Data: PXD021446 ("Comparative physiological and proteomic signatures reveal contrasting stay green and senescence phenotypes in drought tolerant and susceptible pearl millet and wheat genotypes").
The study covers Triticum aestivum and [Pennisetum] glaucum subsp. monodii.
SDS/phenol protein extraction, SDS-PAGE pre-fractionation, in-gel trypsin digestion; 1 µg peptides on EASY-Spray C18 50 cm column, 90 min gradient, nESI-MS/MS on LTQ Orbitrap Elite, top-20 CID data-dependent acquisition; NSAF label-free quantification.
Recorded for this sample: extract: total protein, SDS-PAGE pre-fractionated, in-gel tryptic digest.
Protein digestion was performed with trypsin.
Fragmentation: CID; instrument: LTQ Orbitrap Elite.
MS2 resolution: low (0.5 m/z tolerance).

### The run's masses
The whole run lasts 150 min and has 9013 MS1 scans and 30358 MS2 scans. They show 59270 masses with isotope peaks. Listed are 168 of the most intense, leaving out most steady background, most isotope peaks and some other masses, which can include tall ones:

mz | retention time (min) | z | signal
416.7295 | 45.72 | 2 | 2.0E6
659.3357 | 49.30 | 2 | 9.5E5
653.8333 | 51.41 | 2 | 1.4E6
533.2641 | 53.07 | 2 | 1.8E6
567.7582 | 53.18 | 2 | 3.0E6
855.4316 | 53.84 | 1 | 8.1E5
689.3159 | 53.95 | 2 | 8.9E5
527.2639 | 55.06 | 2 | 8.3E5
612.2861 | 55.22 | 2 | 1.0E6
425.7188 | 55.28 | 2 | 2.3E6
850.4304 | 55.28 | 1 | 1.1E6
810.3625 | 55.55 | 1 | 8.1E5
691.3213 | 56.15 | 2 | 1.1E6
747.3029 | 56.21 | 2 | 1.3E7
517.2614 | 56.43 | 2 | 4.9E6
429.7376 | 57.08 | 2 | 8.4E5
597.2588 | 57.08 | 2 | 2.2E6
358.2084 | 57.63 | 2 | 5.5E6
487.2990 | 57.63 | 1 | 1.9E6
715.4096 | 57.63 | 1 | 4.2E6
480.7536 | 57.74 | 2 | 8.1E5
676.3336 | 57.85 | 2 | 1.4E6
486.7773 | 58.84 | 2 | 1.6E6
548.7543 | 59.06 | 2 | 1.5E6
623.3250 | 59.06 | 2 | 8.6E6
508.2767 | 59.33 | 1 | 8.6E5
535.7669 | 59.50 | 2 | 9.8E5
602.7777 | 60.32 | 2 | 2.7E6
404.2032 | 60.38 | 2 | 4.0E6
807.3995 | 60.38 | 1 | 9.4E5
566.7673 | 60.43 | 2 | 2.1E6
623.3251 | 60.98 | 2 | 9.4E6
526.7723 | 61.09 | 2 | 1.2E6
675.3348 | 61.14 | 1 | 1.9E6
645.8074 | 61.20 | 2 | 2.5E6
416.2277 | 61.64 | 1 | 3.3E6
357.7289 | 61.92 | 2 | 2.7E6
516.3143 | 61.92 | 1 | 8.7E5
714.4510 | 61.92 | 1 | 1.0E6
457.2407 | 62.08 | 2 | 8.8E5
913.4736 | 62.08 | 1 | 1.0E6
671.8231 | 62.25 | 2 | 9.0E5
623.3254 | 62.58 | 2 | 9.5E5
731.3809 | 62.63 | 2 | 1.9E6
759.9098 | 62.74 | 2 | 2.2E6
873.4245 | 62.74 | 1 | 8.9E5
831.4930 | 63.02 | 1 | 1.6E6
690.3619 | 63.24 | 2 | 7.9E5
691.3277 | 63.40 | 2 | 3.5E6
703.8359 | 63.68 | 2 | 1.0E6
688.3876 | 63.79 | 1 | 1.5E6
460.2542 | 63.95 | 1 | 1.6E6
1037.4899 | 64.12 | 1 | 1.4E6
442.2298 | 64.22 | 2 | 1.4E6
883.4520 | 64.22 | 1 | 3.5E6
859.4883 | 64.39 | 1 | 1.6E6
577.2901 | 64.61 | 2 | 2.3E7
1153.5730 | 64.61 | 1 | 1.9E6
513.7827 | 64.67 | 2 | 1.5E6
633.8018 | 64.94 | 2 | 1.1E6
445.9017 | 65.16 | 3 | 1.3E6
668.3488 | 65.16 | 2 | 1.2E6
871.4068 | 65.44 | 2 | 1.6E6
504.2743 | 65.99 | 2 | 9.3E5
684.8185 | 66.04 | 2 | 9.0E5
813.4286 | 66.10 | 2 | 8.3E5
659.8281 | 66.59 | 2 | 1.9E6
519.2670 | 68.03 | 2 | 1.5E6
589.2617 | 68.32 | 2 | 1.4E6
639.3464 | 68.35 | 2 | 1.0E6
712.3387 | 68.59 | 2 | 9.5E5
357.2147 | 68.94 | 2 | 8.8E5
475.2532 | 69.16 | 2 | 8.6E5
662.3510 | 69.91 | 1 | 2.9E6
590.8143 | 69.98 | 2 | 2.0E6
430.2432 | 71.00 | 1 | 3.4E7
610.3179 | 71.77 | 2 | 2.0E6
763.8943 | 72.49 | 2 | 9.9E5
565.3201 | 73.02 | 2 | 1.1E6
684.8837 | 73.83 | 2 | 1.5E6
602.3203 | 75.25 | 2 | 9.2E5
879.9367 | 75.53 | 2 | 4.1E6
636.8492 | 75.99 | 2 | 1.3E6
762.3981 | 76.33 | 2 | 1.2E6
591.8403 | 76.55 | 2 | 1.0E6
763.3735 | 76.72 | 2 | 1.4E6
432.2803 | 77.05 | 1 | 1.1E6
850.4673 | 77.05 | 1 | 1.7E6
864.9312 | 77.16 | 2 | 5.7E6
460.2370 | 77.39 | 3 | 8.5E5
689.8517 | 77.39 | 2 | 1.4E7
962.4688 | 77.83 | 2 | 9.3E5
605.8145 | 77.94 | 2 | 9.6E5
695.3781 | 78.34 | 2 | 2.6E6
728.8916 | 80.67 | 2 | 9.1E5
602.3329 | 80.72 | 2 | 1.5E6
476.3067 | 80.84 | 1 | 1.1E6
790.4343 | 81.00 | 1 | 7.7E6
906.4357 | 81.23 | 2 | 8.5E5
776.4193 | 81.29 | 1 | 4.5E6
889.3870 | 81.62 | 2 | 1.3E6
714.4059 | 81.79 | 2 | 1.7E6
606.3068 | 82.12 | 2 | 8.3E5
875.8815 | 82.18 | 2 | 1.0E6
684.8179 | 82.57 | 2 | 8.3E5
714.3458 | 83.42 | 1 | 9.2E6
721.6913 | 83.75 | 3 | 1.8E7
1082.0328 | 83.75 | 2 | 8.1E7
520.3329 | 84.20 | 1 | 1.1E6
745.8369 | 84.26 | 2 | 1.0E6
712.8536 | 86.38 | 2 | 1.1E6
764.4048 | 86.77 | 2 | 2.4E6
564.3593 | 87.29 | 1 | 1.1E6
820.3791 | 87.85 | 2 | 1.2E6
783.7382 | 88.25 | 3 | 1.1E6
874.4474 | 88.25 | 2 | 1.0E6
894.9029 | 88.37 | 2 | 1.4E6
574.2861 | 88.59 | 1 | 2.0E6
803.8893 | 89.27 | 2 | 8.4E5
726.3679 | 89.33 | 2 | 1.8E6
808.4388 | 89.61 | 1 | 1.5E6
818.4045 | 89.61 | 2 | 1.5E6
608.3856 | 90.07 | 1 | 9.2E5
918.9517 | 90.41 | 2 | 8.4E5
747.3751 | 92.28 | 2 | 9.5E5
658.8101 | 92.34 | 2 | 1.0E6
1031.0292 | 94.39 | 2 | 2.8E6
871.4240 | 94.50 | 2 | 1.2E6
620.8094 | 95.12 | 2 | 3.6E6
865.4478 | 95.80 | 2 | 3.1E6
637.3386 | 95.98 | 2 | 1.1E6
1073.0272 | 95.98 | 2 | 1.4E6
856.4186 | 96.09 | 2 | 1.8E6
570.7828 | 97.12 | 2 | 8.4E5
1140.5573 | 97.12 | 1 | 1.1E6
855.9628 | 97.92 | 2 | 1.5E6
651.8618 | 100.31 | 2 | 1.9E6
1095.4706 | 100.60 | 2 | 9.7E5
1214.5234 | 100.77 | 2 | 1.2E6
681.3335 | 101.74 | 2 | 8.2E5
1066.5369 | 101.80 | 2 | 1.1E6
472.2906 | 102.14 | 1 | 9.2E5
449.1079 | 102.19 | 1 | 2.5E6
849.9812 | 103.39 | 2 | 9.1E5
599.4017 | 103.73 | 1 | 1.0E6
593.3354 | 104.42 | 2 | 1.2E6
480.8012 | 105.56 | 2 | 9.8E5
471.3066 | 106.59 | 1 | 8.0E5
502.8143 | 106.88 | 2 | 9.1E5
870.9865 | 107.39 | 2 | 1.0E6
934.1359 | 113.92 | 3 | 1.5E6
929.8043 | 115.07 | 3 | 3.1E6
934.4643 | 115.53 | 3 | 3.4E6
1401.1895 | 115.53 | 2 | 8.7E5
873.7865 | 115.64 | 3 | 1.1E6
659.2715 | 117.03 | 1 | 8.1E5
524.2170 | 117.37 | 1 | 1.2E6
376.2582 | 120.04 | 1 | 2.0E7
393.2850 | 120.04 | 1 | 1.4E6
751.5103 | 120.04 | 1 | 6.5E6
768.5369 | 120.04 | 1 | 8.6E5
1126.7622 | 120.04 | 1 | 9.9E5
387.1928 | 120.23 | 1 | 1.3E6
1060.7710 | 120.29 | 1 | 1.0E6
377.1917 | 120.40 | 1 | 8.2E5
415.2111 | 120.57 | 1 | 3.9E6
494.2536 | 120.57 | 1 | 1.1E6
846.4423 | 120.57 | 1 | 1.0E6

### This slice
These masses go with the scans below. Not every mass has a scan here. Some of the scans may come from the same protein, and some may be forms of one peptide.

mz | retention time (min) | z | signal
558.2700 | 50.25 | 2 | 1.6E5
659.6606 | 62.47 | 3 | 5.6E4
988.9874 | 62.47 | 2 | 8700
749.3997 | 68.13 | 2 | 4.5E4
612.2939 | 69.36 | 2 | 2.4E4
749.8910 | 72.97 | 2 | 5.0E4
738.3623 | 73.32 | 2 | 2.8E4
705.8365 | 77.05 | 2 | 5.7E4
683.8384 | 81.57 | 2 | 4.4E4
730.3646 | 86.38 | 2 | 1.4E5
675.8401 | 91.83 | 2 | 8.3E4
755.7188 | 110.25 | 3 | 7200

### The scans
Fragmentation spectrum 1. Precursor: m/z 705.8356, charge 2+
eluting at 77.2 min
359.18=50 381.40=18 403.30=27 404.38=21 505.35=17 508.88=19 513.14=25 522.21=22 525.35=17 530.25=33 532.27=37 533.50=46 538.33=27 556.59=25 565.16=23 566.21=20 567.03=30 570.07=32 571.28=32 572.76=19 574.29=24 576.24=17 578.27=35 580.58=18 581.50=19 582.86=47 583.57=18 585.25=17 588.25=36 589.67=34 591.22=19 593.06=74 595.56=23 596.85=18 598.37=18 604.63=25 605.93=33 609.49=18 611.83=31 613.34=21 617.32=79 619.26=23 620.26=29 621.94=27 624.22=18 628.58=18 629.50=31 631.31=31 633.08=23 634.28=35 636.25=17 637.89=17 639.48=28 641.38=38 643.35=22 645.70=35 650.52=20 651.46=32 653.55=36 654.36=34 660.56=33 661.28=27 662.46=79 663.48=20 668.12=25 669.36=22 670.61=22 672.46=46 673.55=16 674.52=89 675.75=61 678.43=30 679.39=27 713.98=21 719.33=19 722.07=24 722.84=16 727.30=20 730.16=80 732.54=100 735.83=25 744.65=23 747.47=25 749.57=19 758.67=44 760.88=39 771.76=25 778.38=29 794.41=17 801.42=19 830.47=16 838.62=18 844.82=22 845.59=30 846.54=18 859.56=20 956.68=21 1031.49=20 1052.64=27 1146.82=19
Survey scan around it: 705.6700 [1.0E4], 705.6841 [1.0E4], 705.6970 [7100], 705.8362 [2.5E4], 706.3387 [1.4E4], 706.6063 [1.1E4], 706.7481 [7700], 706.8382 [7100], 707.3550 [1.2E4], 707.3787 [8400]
Peak labels: 732.54 = y6, 617.32 = y5, 359.18 = y3, 530.25 = y4, 845.59 = y7, 661.28 = b5-H2O, 1031.49 = y8, 846.54 = y7 M+1, 794.41 = b6
Possible peptides: {"YTDWLDSK(carb)PSR": "high"}
Protein: Glycosyltransferase (CAMPLR22A2D_LOCUS559, A0A7H4LBH9, Triticum aestivum)

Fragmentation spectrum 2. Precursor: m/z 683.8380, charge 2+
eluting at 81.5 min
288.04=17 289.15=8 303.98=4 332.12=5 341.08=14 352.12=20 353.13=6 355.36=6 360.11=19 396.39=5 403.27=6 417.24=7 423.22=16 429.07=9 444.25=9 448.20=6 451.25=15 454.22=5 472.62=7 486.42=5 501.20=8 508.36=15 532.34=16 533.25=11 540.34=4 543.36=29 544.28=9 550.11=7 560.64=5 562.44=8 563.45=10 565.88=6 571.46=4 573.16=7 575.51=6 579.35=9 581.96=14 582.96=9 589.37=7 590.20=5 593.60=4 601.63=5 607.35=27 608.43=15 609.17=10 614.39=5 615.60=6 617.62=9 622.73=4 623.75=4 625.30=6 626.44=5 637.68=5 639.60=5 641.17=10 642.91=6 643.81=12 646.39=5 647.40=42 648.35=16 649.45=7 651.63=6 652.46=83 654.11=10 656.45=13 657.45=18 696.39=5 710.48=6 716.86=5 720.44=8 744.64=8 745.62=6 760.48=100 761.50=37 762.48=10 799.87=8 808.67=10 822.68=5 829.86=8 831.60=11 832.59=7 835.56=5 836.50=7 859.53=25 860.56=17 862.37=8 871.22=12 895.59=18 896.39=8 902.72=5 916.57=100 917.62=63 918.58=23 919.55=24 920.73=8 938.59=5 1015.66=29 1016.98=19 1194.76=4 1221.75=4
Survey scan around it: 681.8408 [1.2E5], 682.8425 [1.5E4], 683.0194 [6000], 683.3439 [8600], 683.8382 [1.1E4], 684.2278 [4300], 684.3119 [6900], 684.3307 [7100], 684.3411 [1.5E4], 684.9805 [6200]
Peak labels: 916.57 = y8, 760.48 = y6, 917.62 = y8 M+1, 647.40 = y5, 761.50 = y6 M+1, 1015.66 = y9, 607.35 = b6, 859.53 = y7, 352.12 = b3, 860.56 = y7 M+1, 648.35 = y5 M+1, 532.34 = y4, 423.22 = a4, 508.36 = b5 or y9 2+, 451.25 = b4, 581.96 = y10 2+, 579.35 = a6, 720.44 = b7, 417.24 = y3, 589.37 = b6-H2O, 353.13 = b3 M+1, 835.56 = b8
Possible peptides: {"FGM(ox)VGVLDDELR": "very high"}
Protein: Dirigent protein (LOC123064403, A0A9R1FEP4, Triticum aestivum)

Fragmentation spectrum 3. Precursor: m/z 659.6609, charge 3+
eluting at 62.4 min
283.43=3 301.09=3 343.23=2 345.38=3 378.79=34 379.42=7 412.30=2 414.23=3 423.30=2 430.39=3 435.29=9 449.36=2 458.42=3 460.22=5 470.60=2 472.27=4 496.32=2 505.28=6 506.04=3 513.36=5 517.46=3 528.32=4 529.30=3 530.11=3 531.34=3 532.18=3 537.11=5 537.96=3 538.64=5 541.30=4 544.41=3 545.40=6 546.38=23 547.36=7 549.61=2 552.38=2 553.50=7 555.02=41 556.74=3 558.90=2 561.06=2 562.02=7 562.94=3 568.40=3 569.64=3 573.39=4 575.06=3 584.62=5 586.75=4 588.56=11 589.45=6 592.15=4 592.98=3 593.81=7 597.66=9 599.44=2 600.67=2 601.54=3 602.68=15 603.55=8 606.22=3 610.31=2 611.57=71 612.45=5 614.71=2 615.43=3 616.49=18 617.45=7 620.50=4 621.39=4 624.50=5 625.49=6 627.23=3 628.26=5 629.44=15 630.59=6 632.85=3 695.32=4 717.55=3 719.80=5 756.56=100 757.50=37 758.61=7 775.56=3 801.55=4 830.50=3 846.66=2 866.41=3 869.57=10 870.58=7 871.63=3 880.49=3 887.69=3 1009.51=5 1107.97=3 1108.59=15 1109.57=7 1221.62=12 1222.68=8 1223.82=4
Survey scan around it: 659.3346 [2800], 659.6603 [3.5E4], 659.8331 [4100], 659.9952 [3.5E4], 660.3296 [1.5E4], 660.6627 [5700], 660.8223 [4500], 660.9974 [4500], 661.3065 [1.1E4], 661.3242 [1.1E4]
Peak labels: 756.56 = y7, 611.57 = b10 2+, 555.02 = b9 2+, 757.50 = y7 M+1, 378.79 = y7 2+, 602.68 = b10-H2O 2+ or b10-NH3 2+, 1108.59 = b9, 1221.62 = b10, 588.56 = y5, 869.57 = y8, 435.29 = y8 2+, 1222.68 = b10 M+1, 870.58 = y8 M+1, 1109.57 = b9 M+1, 1009.51 = b8, 880.49 = b7
Possible peptides: {"STRYEENEVIPAQDVAR": "very high"}
Protein: Glycosyltransferase (CAMPLR22A2D_LOCUS559, A0A7H4LBH9, Triticum aestivum)

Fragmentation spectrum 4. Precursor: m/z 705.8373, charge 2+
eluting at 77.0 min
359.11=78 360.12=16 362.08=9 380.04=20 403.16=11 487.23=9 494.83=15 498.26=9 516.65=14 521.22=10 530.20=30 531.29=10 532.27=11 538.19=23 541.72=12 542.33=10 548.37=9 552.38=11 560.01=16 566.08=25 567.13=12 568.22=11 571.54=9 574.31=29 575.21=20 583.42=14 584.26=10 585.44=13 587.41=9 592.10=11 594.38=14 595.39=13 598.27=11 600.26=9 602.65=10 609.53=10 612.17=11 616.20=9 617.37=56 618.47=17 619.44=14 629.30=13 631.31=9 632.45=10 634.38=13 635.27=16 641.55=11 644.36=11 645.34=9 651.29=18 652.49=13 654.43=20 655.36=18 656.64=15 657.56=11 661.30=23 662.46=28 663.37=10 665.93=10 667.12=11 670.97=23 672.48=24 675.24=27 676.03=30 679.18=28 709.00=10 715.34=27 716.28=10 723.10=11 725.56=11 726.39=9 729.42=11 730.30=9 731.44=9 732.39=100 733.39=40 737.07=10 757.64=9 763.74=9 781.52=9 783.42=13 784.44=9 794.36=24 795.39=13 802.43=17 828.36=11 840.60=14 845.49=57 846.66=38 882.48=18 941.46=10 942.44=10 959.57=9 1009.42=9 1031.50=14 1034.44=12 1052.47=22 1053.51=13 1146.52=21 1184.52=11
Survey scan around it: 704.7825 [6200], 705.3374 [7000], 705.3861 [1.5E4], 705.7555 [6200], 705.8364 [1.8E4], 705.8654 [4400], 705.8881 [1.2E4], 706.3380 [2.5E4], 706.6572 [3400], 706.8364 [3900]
Same precursor as scan 1 and at about the same time. Shared peaks include scan 1's b6, y3, y4, y5, y6, y7 and y8.
Peak labels: 732.39 = y6, 359.11 = y3, 845.49 = y7, 617.37 = y5, 733.39 = y6 M+1, 846.66 = y7 M+1, 530.20 = y4, 679.18 = b5, 566.08 = b4, 794.36 = b6, 661.30 = b5-H2O, 538.19 = a4, 1052.47 = b8, 1146.52 = y9, 380.04 = b3, 618.47 = y5 M+1, 360.12 = y3 M+1, 1031.50 = y8, 795.39 = b6 M+1, 1053.51 = b8 M+1, 567.13 = b4 M+1, 1034.44 = b8-H2O, 531.29 = y4 M+1, 362.08 = b3-H2O
Possible peptides: {"YTDWLDSK(carb)PSR": "high"}
Protein: Glycosyltransferase (CAMPLR22A2D_LOCUS559, A0A7H4LBH9, Triticum aestivum)

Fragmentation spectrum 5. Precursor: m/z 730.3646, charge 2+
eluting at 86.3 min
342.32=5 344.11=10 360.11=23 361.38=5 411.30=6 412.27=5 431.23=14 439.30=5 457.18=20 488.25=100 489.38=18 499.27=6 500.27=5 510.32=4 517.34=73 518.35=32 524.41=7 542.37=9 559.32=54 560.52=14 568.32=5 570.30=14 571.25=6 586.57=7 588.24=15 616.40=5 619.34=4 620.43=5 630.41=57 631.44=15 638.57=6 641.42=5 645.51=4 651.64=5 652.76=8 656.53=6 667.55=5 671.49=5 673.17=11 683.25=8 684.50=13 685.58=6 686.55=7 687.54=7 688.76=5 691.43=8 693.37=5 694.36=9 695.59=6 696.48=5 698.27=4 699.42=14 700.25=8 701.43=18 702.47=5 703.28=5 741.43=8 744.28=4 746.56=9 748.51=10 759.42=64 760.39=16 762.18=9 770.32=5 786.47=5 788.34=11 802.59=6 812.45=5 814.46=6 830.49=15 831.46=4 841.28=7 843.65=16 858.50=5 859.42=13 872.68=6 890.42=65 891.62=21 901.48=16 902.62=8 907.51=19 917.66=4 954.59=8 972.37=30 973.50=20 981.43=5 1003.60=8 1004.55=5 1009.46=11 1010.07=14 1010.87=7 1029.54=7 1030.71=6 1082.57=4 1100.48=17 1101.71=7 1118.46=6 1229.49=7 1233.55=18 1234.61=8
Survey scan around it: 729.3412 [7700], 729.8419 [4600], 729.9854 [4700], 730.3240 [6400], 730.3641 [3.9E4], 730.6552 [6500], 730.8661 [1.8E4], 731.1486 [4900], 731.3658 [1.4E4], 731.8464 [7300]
Peak labels: 488.25 = y6, 890.42 = y10, 759.42 = y9, 630.41 = y8, 559.32 = y7, 972.37 = b9, 360.11 = y4, 457.18 = b4, 973.50 = b9 M+1, 1233.55 = y13, 701.43 = b6, 489.38 = y6 M+1, 1100.48 = b11, 760.39 = y9 M+1, 901.48 = b8, 631.44 = y8 M+1, 830.49 = b7, 570.30 = b5, 431.23 = y5, 683.25 = b6-H2O, 902.62 = b8 M+1, 1234.61 = y13 M+1, 1029.54 = b10, 1118.46 = y12, 1030.71 = b10 M+1, 571.25 = b5 M+1, 439.30 = b4-H2O, 702.47 = b6 M+1, 812.45 = b7-H2O, 831.46 = b7 M+1, 1082.57 = b11-H2O
Possible peptides: {"LIDDLMEAAGAGAGR": "very high"}
Protein: Glycosyltransferase (CAMPLR22A2D_LOCUS559, A0A7H4LBH9, Triticum aestivum)

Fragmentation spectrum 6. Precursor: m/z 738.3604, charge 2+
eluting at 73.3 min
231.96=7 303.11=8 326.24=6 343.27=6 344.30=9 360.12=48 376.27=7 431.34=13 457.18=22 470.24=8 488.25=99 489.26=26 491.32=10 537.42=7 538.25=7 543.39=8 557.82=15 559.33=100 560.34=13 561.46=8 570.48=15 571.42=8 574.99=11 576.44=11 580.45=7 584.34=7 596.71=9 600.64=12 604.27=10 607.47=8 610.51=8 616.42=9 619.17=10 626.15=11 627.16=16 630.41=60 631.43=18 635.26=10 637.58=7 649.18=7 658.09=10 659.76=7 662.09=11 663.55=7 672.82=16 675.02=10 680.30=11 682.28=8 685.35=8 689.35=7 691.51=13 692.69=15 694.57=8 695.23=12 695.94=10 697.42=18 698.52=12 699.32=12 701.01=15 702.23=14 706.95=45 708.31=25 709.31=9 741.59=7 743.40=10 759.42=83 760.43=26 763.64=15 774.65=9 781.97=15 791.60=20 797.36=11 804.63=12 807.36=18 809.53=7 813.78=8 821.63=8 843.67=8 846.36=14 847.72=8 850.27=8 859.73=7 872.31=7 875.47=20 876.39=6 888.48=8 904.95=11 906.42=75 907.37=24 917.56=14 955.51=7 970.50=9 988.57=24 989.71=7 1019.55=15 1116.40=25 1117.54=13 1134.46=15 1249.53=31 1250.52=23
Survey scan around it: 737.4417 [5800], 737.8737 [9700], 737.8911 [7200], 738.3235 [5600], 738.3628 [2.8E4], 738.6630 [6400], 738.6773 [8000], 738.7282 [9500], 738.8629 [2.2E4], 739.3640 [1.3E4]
Relative to scan 5, this peptide measures about 15.99 Da heavier. Shared peaks include scan 5's b4, b5, y4, y5, y6, y7, y8 and y9. Shifted by that mass: scan 5's b7 to 846.36, b8 to 917.56, b9 to 988.57, b11 to 1116.40, y10 to 906.42.
Peak labels: 559.33 = y7, 488.25 = y6, 759.42 = y9, 906.42 = y10, 630.41 = y8, 360.12 = y4, 1249.53 = y13, 489.26 = y6 M+1, 760.43 = y9 M+1, 1116.40 = b11, 907.37 = y10 M+1, 988.57 = b9, 1250.52 = y13 M+1, 457.18 = b4, 631.43 = y8 M+1, 1019.55 = y11, 1134.46 = y12, 570.48 = b5, 917.56 = b8, 846.36 = b7, 1117.54 = b11 M+1, 560.34 = y7 M+1, 431.34 = y5, 970.50 = b9-H2O, 303.11 = y3, 888.48 = y10-H2O, 470.24 = y6-H2O, 689.35 = a6, 231.96 = y2, 989.71 = b9 M+1, 343.27 = y4-NH3
Possible peptides: {"LIDDLM(ox)EAAGAGAGR": "very high"}
Protein: Glycosyltransferase (CAMPLR22A2D_LOCUS559, A0A7H4LBH9, Triticum aestivum)

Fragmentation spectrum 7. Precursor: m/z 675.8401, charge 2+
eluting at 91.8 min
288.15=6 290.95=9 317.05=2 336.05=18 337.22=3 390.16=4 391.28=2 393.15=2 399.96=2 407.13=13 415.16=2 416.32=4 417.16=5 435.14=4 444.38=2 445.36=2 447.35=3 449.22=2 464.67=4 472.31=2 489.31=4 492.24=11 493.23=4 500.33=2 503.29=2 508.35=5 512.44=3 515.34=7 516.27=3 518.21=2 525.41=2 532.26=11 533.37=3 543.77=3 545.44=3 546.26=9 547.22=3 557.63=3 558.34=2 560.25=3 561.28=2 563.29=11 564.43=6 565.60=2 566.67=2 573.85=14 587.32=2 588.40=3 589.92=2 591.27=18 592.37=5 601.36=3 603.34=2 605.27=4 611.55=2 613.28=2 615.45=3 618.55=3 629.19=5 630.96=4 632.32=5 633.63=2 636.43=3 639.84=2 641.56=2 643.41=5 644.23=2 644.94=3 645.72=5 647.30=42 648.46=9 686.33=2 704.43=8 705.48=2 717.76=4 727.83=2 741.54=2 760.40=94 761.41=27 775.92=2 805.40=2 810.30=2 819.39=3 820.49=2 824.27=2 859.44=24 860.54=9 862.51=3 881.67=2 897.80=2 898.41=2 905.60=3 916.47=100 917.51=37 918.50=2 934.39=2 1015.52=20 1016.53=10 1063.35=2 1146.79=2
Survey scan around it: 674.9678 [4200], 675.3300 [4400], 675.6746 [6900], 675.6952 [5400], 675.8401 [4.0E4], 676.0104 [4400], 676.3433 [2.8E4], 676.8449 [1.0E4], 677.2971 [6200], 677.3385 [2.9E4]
Against scan 2, the neutral mass is about 16.00 Da lighter. Recurring here: scan 2's y4, y5, y6, y7, y8 and y9. Shifted by that mass: that scan's b3 to 336.05, b4 to 435.14, b6 to 591.27, b7 to 704.43, b8 to 819.39.
Peak labels: 916.47 = y8, 760.40 = y6, 647.30 = y5, 917.51 = y8 M+1, 761.41 = y6 M+1, 859.44 = y7, 1015.52 = y9, 336.05 = b3, 591.27 = b6, 573.85 = y10 2+, 407.13 = a4, 532.26 = y4, 563.29 = a6, 492.24 = b5, 1016.53 = y9 M+1, 860.54 = y7 M+1, 648.46 = y5 M+1, 704.43 = b7, 288.15 = y2, 592.37 = b6 M+1, 493.23 = b5 M+1, 435.14 = b4, 533.37 = y4 M+1, 819.39 = b8, 898.41 = y8-H2O, 934.39 = b9, 705.48 = b7 M+1, 820.49 = b8 M+1
Possible peptides: {"FGMVGVLDDELR": "very high"}
Protein: Dirigent protein (LOC123064403, A0A9R1FEP4, Triticum aestivum)

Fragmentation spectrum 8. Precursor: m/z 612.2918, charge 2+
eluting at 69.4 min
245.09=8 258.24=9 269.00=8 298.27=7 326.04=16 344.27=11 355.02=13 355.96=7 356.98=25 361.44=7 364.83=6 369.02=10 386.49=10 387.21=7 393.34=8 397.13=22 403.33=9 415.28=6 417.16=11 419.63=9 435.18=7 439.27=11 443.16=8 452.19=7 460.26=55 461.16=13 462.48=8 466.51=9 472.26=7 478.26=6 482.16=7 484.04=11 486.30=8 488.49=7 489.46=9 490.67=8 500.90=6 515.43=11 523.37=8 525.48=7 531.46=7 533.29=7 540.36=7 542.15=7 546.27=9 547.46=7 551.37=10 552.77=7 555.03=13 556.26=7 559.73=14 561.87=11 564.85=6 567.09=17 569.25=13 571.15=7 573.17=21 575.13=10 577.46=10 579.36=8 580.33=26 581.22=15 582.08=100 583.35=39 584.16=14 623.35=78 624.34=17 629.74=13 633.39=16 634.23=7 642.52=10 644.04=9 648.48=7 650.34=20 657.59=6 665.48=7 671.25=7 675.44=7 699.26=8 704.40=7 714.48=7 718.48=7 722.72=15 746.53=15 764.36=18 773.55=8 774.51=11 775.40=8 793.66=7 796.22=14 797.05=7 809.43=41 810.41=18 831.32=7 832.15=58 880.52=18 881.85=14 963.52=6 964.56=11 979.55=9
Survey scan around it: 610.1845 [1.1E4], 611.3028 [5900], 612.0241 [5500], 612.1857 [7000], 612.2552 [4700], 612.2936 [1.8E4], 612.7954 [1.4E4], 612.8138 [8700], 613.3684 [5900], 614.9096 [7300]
Peak labels: 623.35 = y5, 460.26 = y4, 809.43 = y6, 583.35 = b5-H2O, 397.13 = b4-H2O, 810.41 = y6 M+1, 880.52 = y7, 764.36 = b6, 624.34 = y5 M+1, 584.16 = b5-H2O M+1, 461.16 = y4 M+1, 344.27 = b3, 403.33 = y3, 979.55 = y8, 245.09 = b2, 387.21 = a4, 415.28 = b4
Possible peptides: {"EDVAWYGGK(carb)R": "high"}
Protein: Ribosomal protein L35A (LOC123145807, A0A0C4BK99, Triticum aestivum)

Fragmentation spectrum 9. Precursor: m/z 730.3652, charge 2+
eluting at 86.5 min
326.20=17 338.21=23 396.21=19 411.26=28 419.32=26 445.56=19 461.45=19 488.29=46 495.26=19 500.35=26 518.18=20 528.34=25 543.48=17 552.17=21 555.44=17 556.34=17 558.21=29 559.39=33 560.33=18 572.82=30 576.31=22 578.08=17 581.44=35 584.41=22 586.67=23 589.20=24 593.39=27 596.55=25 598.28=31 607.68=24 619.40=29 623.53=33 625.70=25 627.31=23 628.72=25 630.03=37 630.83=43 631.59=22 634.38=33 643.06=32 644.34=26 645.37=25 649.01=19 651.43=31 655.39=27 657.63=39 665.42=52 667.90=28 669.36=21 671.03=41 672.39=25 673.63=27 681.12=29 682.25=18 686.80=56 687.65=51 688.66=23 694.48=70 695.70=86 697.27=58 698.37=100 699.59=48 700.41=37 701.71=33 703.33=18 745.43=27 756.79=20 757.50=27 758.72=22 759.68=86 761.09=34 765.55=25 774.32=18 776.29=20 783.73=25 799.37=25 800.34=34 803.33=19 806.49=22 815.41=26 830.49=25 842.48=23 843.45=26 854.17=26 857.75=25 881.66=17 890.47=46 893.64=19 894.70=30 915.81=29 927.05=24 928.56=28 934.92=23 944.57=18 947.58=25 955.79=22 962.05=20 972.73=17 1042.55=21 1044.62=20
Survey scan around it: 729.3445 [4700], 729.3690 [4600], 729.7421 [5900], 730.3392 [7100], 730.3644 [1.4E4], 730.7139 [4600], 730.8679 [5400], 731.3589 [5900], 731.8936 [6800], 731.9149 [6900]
Same precursor as scan 5 and at about the same time. Recurring here: scan 5's b7, y6, y7, y9 and y10.
Peak labels: 759.68 = y9, 890.47 = y10, 488.29 = y6, 559.39 = y7, 830.49 = b7
Possible peptides: {"LIDDLMEAAGAGAGR": "high"}
Protein: Glycosyltransferase (CAMPLR22A2D_LOCUS559, A0A7H4LBH9, Triticum aestivum)

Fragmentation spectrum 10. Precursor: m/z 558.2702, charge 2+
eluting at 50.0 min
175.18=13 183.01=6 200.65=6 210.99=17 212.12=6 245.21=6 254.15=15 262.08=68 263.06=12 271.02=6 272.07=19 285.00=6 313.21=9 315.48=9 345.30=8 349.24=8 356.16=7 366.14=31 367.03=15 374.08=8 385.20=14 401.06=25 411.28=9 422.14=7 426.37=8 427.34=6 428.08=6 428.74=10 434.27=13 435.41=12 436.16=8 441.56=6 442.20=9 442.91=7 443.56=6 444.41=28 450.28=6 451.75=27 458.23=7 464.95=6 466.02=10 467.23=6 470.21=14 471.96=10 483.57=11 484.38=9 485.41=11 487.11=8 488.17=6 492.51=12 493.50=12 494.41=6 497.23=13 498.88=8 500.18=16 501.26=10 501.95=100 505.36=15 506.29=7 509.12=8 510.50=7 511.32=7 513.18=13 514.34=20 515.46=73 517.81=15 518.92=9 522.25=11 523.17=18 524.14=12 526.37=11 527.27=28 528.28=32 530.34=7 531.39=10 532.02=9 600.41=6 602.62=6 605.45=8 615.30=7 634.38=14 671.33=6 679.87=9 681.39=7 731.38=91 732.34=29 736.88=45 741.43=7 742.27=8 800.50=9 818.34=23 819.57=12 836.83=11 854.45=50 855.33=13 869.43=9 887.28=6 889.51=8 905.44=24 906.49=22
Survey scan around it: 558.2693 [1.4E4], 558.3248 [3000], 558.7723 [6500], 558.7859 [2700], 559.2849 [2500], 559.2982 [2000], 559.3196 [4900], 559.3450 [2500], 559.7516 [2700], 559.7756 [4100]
Peak labels: 501.95 = y10 2+, 731.38 = y7, 262.08 = y2, 854.45 = b9, 366.14 = y7 2+, 732.34 = y7 M+1, 905.44 = y9, 818.34 = y8, 210.99 = b2, 505.36 = y5, 634.38 = y6, 385.20 = b4, 434.27 = y4, 855.33 = b9 M+1, 175.18 = y1, 245.21 = y2-NH3
Possible peptides: {"LPSSPEAGDSR": "very high"}
Protein: Glycosyltransferase (CAMPLR22A2D_LOCUS559, A0A7H4LBH9, Triticum aestivum)

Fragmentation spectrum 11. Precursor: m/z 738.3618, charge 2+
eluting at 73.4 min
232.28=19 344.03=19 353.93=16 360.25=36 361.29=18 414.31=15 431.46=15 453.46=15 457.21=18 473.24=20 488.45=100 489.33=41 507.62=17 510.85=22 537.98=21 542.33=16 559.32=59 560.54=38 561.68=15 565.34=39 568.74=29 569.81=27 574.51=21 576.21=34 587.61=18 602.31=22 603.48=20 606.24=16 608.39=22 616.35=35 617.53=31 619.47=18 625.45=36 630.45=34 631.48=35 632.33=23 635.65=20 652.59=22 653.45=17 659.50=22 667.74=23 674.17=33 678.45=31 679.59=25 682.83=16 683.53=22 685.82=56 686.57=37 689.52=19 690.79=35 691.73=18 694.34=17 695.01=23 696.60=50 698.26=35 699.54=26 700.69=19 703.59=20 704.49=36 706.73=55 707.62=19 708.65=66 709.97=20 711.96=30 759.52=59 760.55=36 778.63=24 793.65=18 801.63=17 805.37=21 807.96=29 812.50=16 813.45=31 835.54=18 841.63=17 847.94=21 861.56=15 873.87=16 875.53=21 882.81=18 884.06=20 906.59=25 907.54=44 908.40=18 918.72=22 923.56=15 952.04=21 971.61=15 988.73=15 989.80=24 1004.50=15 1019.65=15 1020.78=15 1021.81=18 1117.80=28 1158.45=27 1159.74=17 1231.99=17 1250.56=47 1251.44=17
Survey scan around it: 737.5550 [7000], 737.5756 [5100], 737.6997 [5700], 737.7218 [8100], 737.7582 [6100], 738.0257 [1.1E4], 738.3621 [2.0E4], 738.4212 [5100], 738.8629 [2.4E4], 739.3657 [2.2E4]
Same precursor as scan 6 and at about the same time. Recurring here: that scan's y4, y5, y6, y7, y8, y9, y10 and y11.
Peak labels: 488.45 = y6, 759.52 = y9, 559.32 = y7, 489.33 = y6 M+1, 360.25 = y4, 625.45 = y13 2+, 760.55 = y9 M+1, 630.45 = y8, 699.54 = b6-H2O, 906.59 = y10, 689.52 = a6, 232.28 = y2, 457.21 = b4, 542.33 = a5 or y7-NH3, 1019.65 = y11, 988.73 = b9, 431.46 = y5, 414.31 = y5-NH3
Possible peptides: {"LIDDLM(ox)EAAGAGAGR": "very high"}
Protein: Glycosyltransferase (CAMPLR22A2D_LOCUS559, A0A7H4LBH9, Triticum aestivum)

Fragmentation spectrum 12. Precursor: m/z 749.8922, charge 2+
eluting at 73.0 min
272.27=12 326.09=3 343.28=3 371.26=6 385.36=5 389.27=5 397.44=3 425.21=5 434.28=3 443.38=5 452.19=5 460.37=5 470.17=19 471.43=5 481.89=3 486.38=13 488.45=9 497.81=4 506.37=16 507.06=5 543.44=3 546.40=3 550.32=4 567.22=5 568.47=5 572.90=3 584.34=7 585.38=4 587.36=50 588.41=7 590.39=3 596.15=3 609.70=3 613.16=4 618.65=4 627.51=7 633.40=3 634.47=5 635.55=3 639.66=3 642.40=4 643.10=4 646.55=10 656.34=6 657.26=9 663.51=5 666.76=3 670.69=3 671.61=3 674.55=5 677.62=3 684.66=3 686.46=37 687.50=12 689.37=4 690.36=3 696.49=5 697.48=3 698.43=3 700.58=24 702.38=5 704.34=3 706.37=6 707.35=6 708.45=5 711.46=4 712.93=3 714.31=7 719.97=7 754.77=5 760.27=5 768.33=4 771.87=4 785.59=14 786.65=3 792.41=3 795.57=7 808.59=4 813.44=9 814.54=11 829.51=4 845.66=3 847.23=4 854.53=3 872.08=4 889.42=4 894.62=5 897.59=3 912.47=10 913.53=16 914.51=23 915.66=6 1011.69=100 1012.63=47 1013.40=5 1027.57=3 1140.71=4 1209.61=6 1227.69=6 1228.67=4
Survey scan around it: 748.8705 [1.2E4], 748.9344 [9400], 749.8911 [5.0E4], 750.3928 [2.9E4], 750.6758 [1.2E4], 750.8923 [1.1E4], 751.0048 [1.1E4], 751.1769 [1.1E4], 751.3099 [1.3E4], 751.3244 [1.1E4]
Peak labels: 1011.69 = y9, 587.36 = y5, 1012.63 = y9 M+1, 686.46 = y6, 700.58 = y13 2+, 914.51 = y8, 470.17 = b5-H2O, 506.37 = y9 2+, 785.59 = y7, 486.38 = y4, 272.27 = y2, 687.50 = y6 M+1, 912.47 = b9, 813.44 = b8, 488.45 = b5, 657.26 = y12 2+, 588.41 = y5 M+1, 714.31 = b7, 1227.69 = b12, 915.66 = y8 M+1, 1209.61 = b12-H2O, 385.36 = y3, 567.22 = b6-H2O, 460.37 = a5, 1140.71 = y10, 1228.67 = b12 M+1, 897.59 = y8-NH3, 786.65 = y7 M+1
Possible peptides: {"VSN(deam)GEPEVVTTIPR": "high"}
Protein: Glycosyltransferase (CAMPLR22A2D_LOCUS559, A0A7H4LBH9, Triticum aestivum)

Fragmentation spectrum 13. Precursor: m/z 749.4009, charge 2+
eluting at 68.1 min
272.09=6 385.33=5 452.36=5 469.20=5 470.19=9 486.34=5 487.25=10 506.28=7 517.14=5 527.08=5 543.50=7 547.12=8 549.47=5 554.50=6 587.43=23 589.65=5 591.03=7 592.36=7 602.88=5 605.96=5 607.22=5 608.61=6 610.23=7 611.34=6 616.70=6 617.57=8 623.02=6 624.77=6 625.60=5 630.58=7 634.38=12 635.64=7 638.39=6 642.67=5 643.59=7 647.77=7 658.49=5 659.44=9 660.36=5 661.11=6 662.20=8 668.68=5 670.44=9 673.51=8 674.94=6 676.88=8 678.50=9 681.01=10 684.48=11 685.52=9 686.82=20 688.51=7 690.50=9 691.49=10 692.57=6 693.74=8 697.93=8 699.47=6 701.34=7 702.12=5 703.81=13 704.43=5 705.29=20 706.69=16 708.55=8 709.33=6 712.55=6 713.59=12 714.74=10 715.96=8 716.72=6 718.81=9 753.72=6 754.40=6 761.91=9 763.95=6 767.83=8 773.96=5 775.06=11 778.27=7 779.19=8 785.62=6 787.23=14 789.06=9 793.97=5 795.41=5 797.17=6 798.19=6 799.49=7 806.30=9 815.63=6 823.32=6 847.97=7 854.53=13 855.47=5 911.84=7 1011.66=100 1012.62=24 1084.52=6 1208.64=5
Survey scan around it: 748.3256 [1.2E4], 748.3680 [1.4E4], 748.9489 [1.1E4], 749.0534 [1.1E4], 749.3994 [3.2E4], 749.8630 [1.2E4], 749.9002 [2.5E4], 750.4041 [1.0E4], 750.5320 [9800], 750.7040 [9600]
Relative to scan 12, this peptide measures about 0.98 Da lighter. The peaks in common include that scan's y3, y4, y5, y7 and y9.
Peak labels: 1011.66 = y9, 1012.62 = b10, 587.43 = y5, 487.25 = b5, 470.19 = b5-NH3, 785.62 = y7, 469.20 = b5-H2O, 486.34 = y4, 385.33 = y3, 795.41 = b8-NH3, 1208.64 = b12-H2O
Possible peptides: {"VSNGEPEVVTTIPR": "very high"}
Protein: Glycosyltransferase (CAMPLR22A2D_LOCUS559, A0A7H4LBH9, Triticum aestivum)

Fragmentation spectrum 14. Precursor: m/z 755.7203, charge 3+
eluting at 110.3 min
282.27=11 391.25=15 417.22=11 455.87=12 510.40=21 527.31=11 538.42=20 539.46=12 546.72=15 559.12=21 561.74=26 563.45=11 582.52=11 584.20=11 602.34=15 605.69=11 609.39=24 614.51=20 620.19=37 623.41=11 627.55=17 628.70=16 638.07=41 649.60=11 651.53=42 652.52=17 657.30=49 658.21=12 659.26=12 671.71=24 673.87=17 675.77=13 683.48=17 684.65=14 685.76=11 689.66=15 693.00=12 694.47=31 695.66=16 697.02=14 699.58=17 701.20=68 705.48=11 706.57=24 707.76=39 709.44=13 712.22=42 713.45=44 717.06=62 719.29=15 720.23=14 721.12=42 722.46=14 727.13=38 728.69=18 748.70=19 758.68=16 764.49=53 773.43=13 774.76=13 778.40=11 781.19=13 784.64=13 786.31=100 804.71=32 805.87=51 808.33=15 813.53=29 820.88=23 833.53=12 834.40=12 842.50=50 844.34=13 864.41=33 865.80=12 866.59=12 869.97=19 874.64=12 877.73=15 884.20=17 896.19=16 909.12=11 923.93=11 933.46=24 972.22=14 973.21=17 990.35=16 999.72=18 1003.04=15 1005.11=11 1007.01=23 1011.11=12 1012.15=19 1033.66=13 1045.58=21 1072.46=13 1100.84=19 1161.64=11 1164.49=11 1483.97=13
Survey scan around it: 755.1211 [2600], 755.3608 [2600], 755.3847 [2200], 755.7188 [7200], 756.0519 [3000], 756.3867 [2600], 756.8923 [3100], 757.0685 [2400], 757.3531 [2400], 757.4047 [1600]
Peak labels: nothing assigned
Possible peptides: no peptide assigned

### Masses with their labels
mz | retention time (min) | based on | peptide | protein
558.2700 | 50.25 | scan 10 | LPSSPEAGDSR | Glycosyltransferase (A0A7H4LBH9)
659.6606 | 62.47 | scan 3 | STRYEENEVIPAQDVAR | Glycosyltransferase (A0A7H4LBH9)
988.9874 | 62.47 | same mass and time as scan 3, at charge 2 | STRYEENEVIPAQDVAR | Glycosyltransferase (A0A7H4LBH9)
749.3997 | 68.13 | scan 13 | VSNGEPEVVTTIPR | Glycosyltransferase (A0A7H4LBH9)
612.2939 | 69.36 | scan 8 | EDVAWYGGK(carb)R | Ribosomal protein L35A (A0A0C4BK99)
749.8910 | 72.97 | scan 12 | VSN(deam)GEPEVVTTIPR | Glycosyltransferase (A0A7H4LBH9)
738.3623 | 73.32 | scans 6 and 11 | LIDDLM(ox)EAAGAGAGR | Glycosyltransferase (A0A7H4LBH9)
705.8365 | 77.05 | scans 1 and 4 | YTDWLDSK(carb)PSR | Glycosyltransferase (A0A7H4LBH9)
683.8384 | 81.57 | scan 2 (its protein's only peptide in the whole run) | FGM(ox)VGVLDDELR | Dirigent protein (A0A9R1FEP4) (rests on one peptide)
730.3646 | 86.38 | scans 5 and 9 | LIDDLMEAAGAGAGR | Glycosyltransferase (A0A7H4LBH9)
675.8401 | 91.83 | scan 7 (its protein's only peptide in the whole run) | FGMVGVLDDELR | Dirigent protein (A0A9R1FEP4) (rests on one peptide)
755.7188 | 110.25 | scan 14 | unknown | -

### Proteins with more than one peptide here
- Scans 1, 3, 4, 5, 6, 9, 10, 11, 12 and 13: 5 peptides of Glycosyltransferase (CAMPLR22A2D_LOCUS559, A0A7H4LBH9, Triticum aestivum). These scans cover residues 173-186, 262-283, 413-429 and 472-486 of its 489 residues.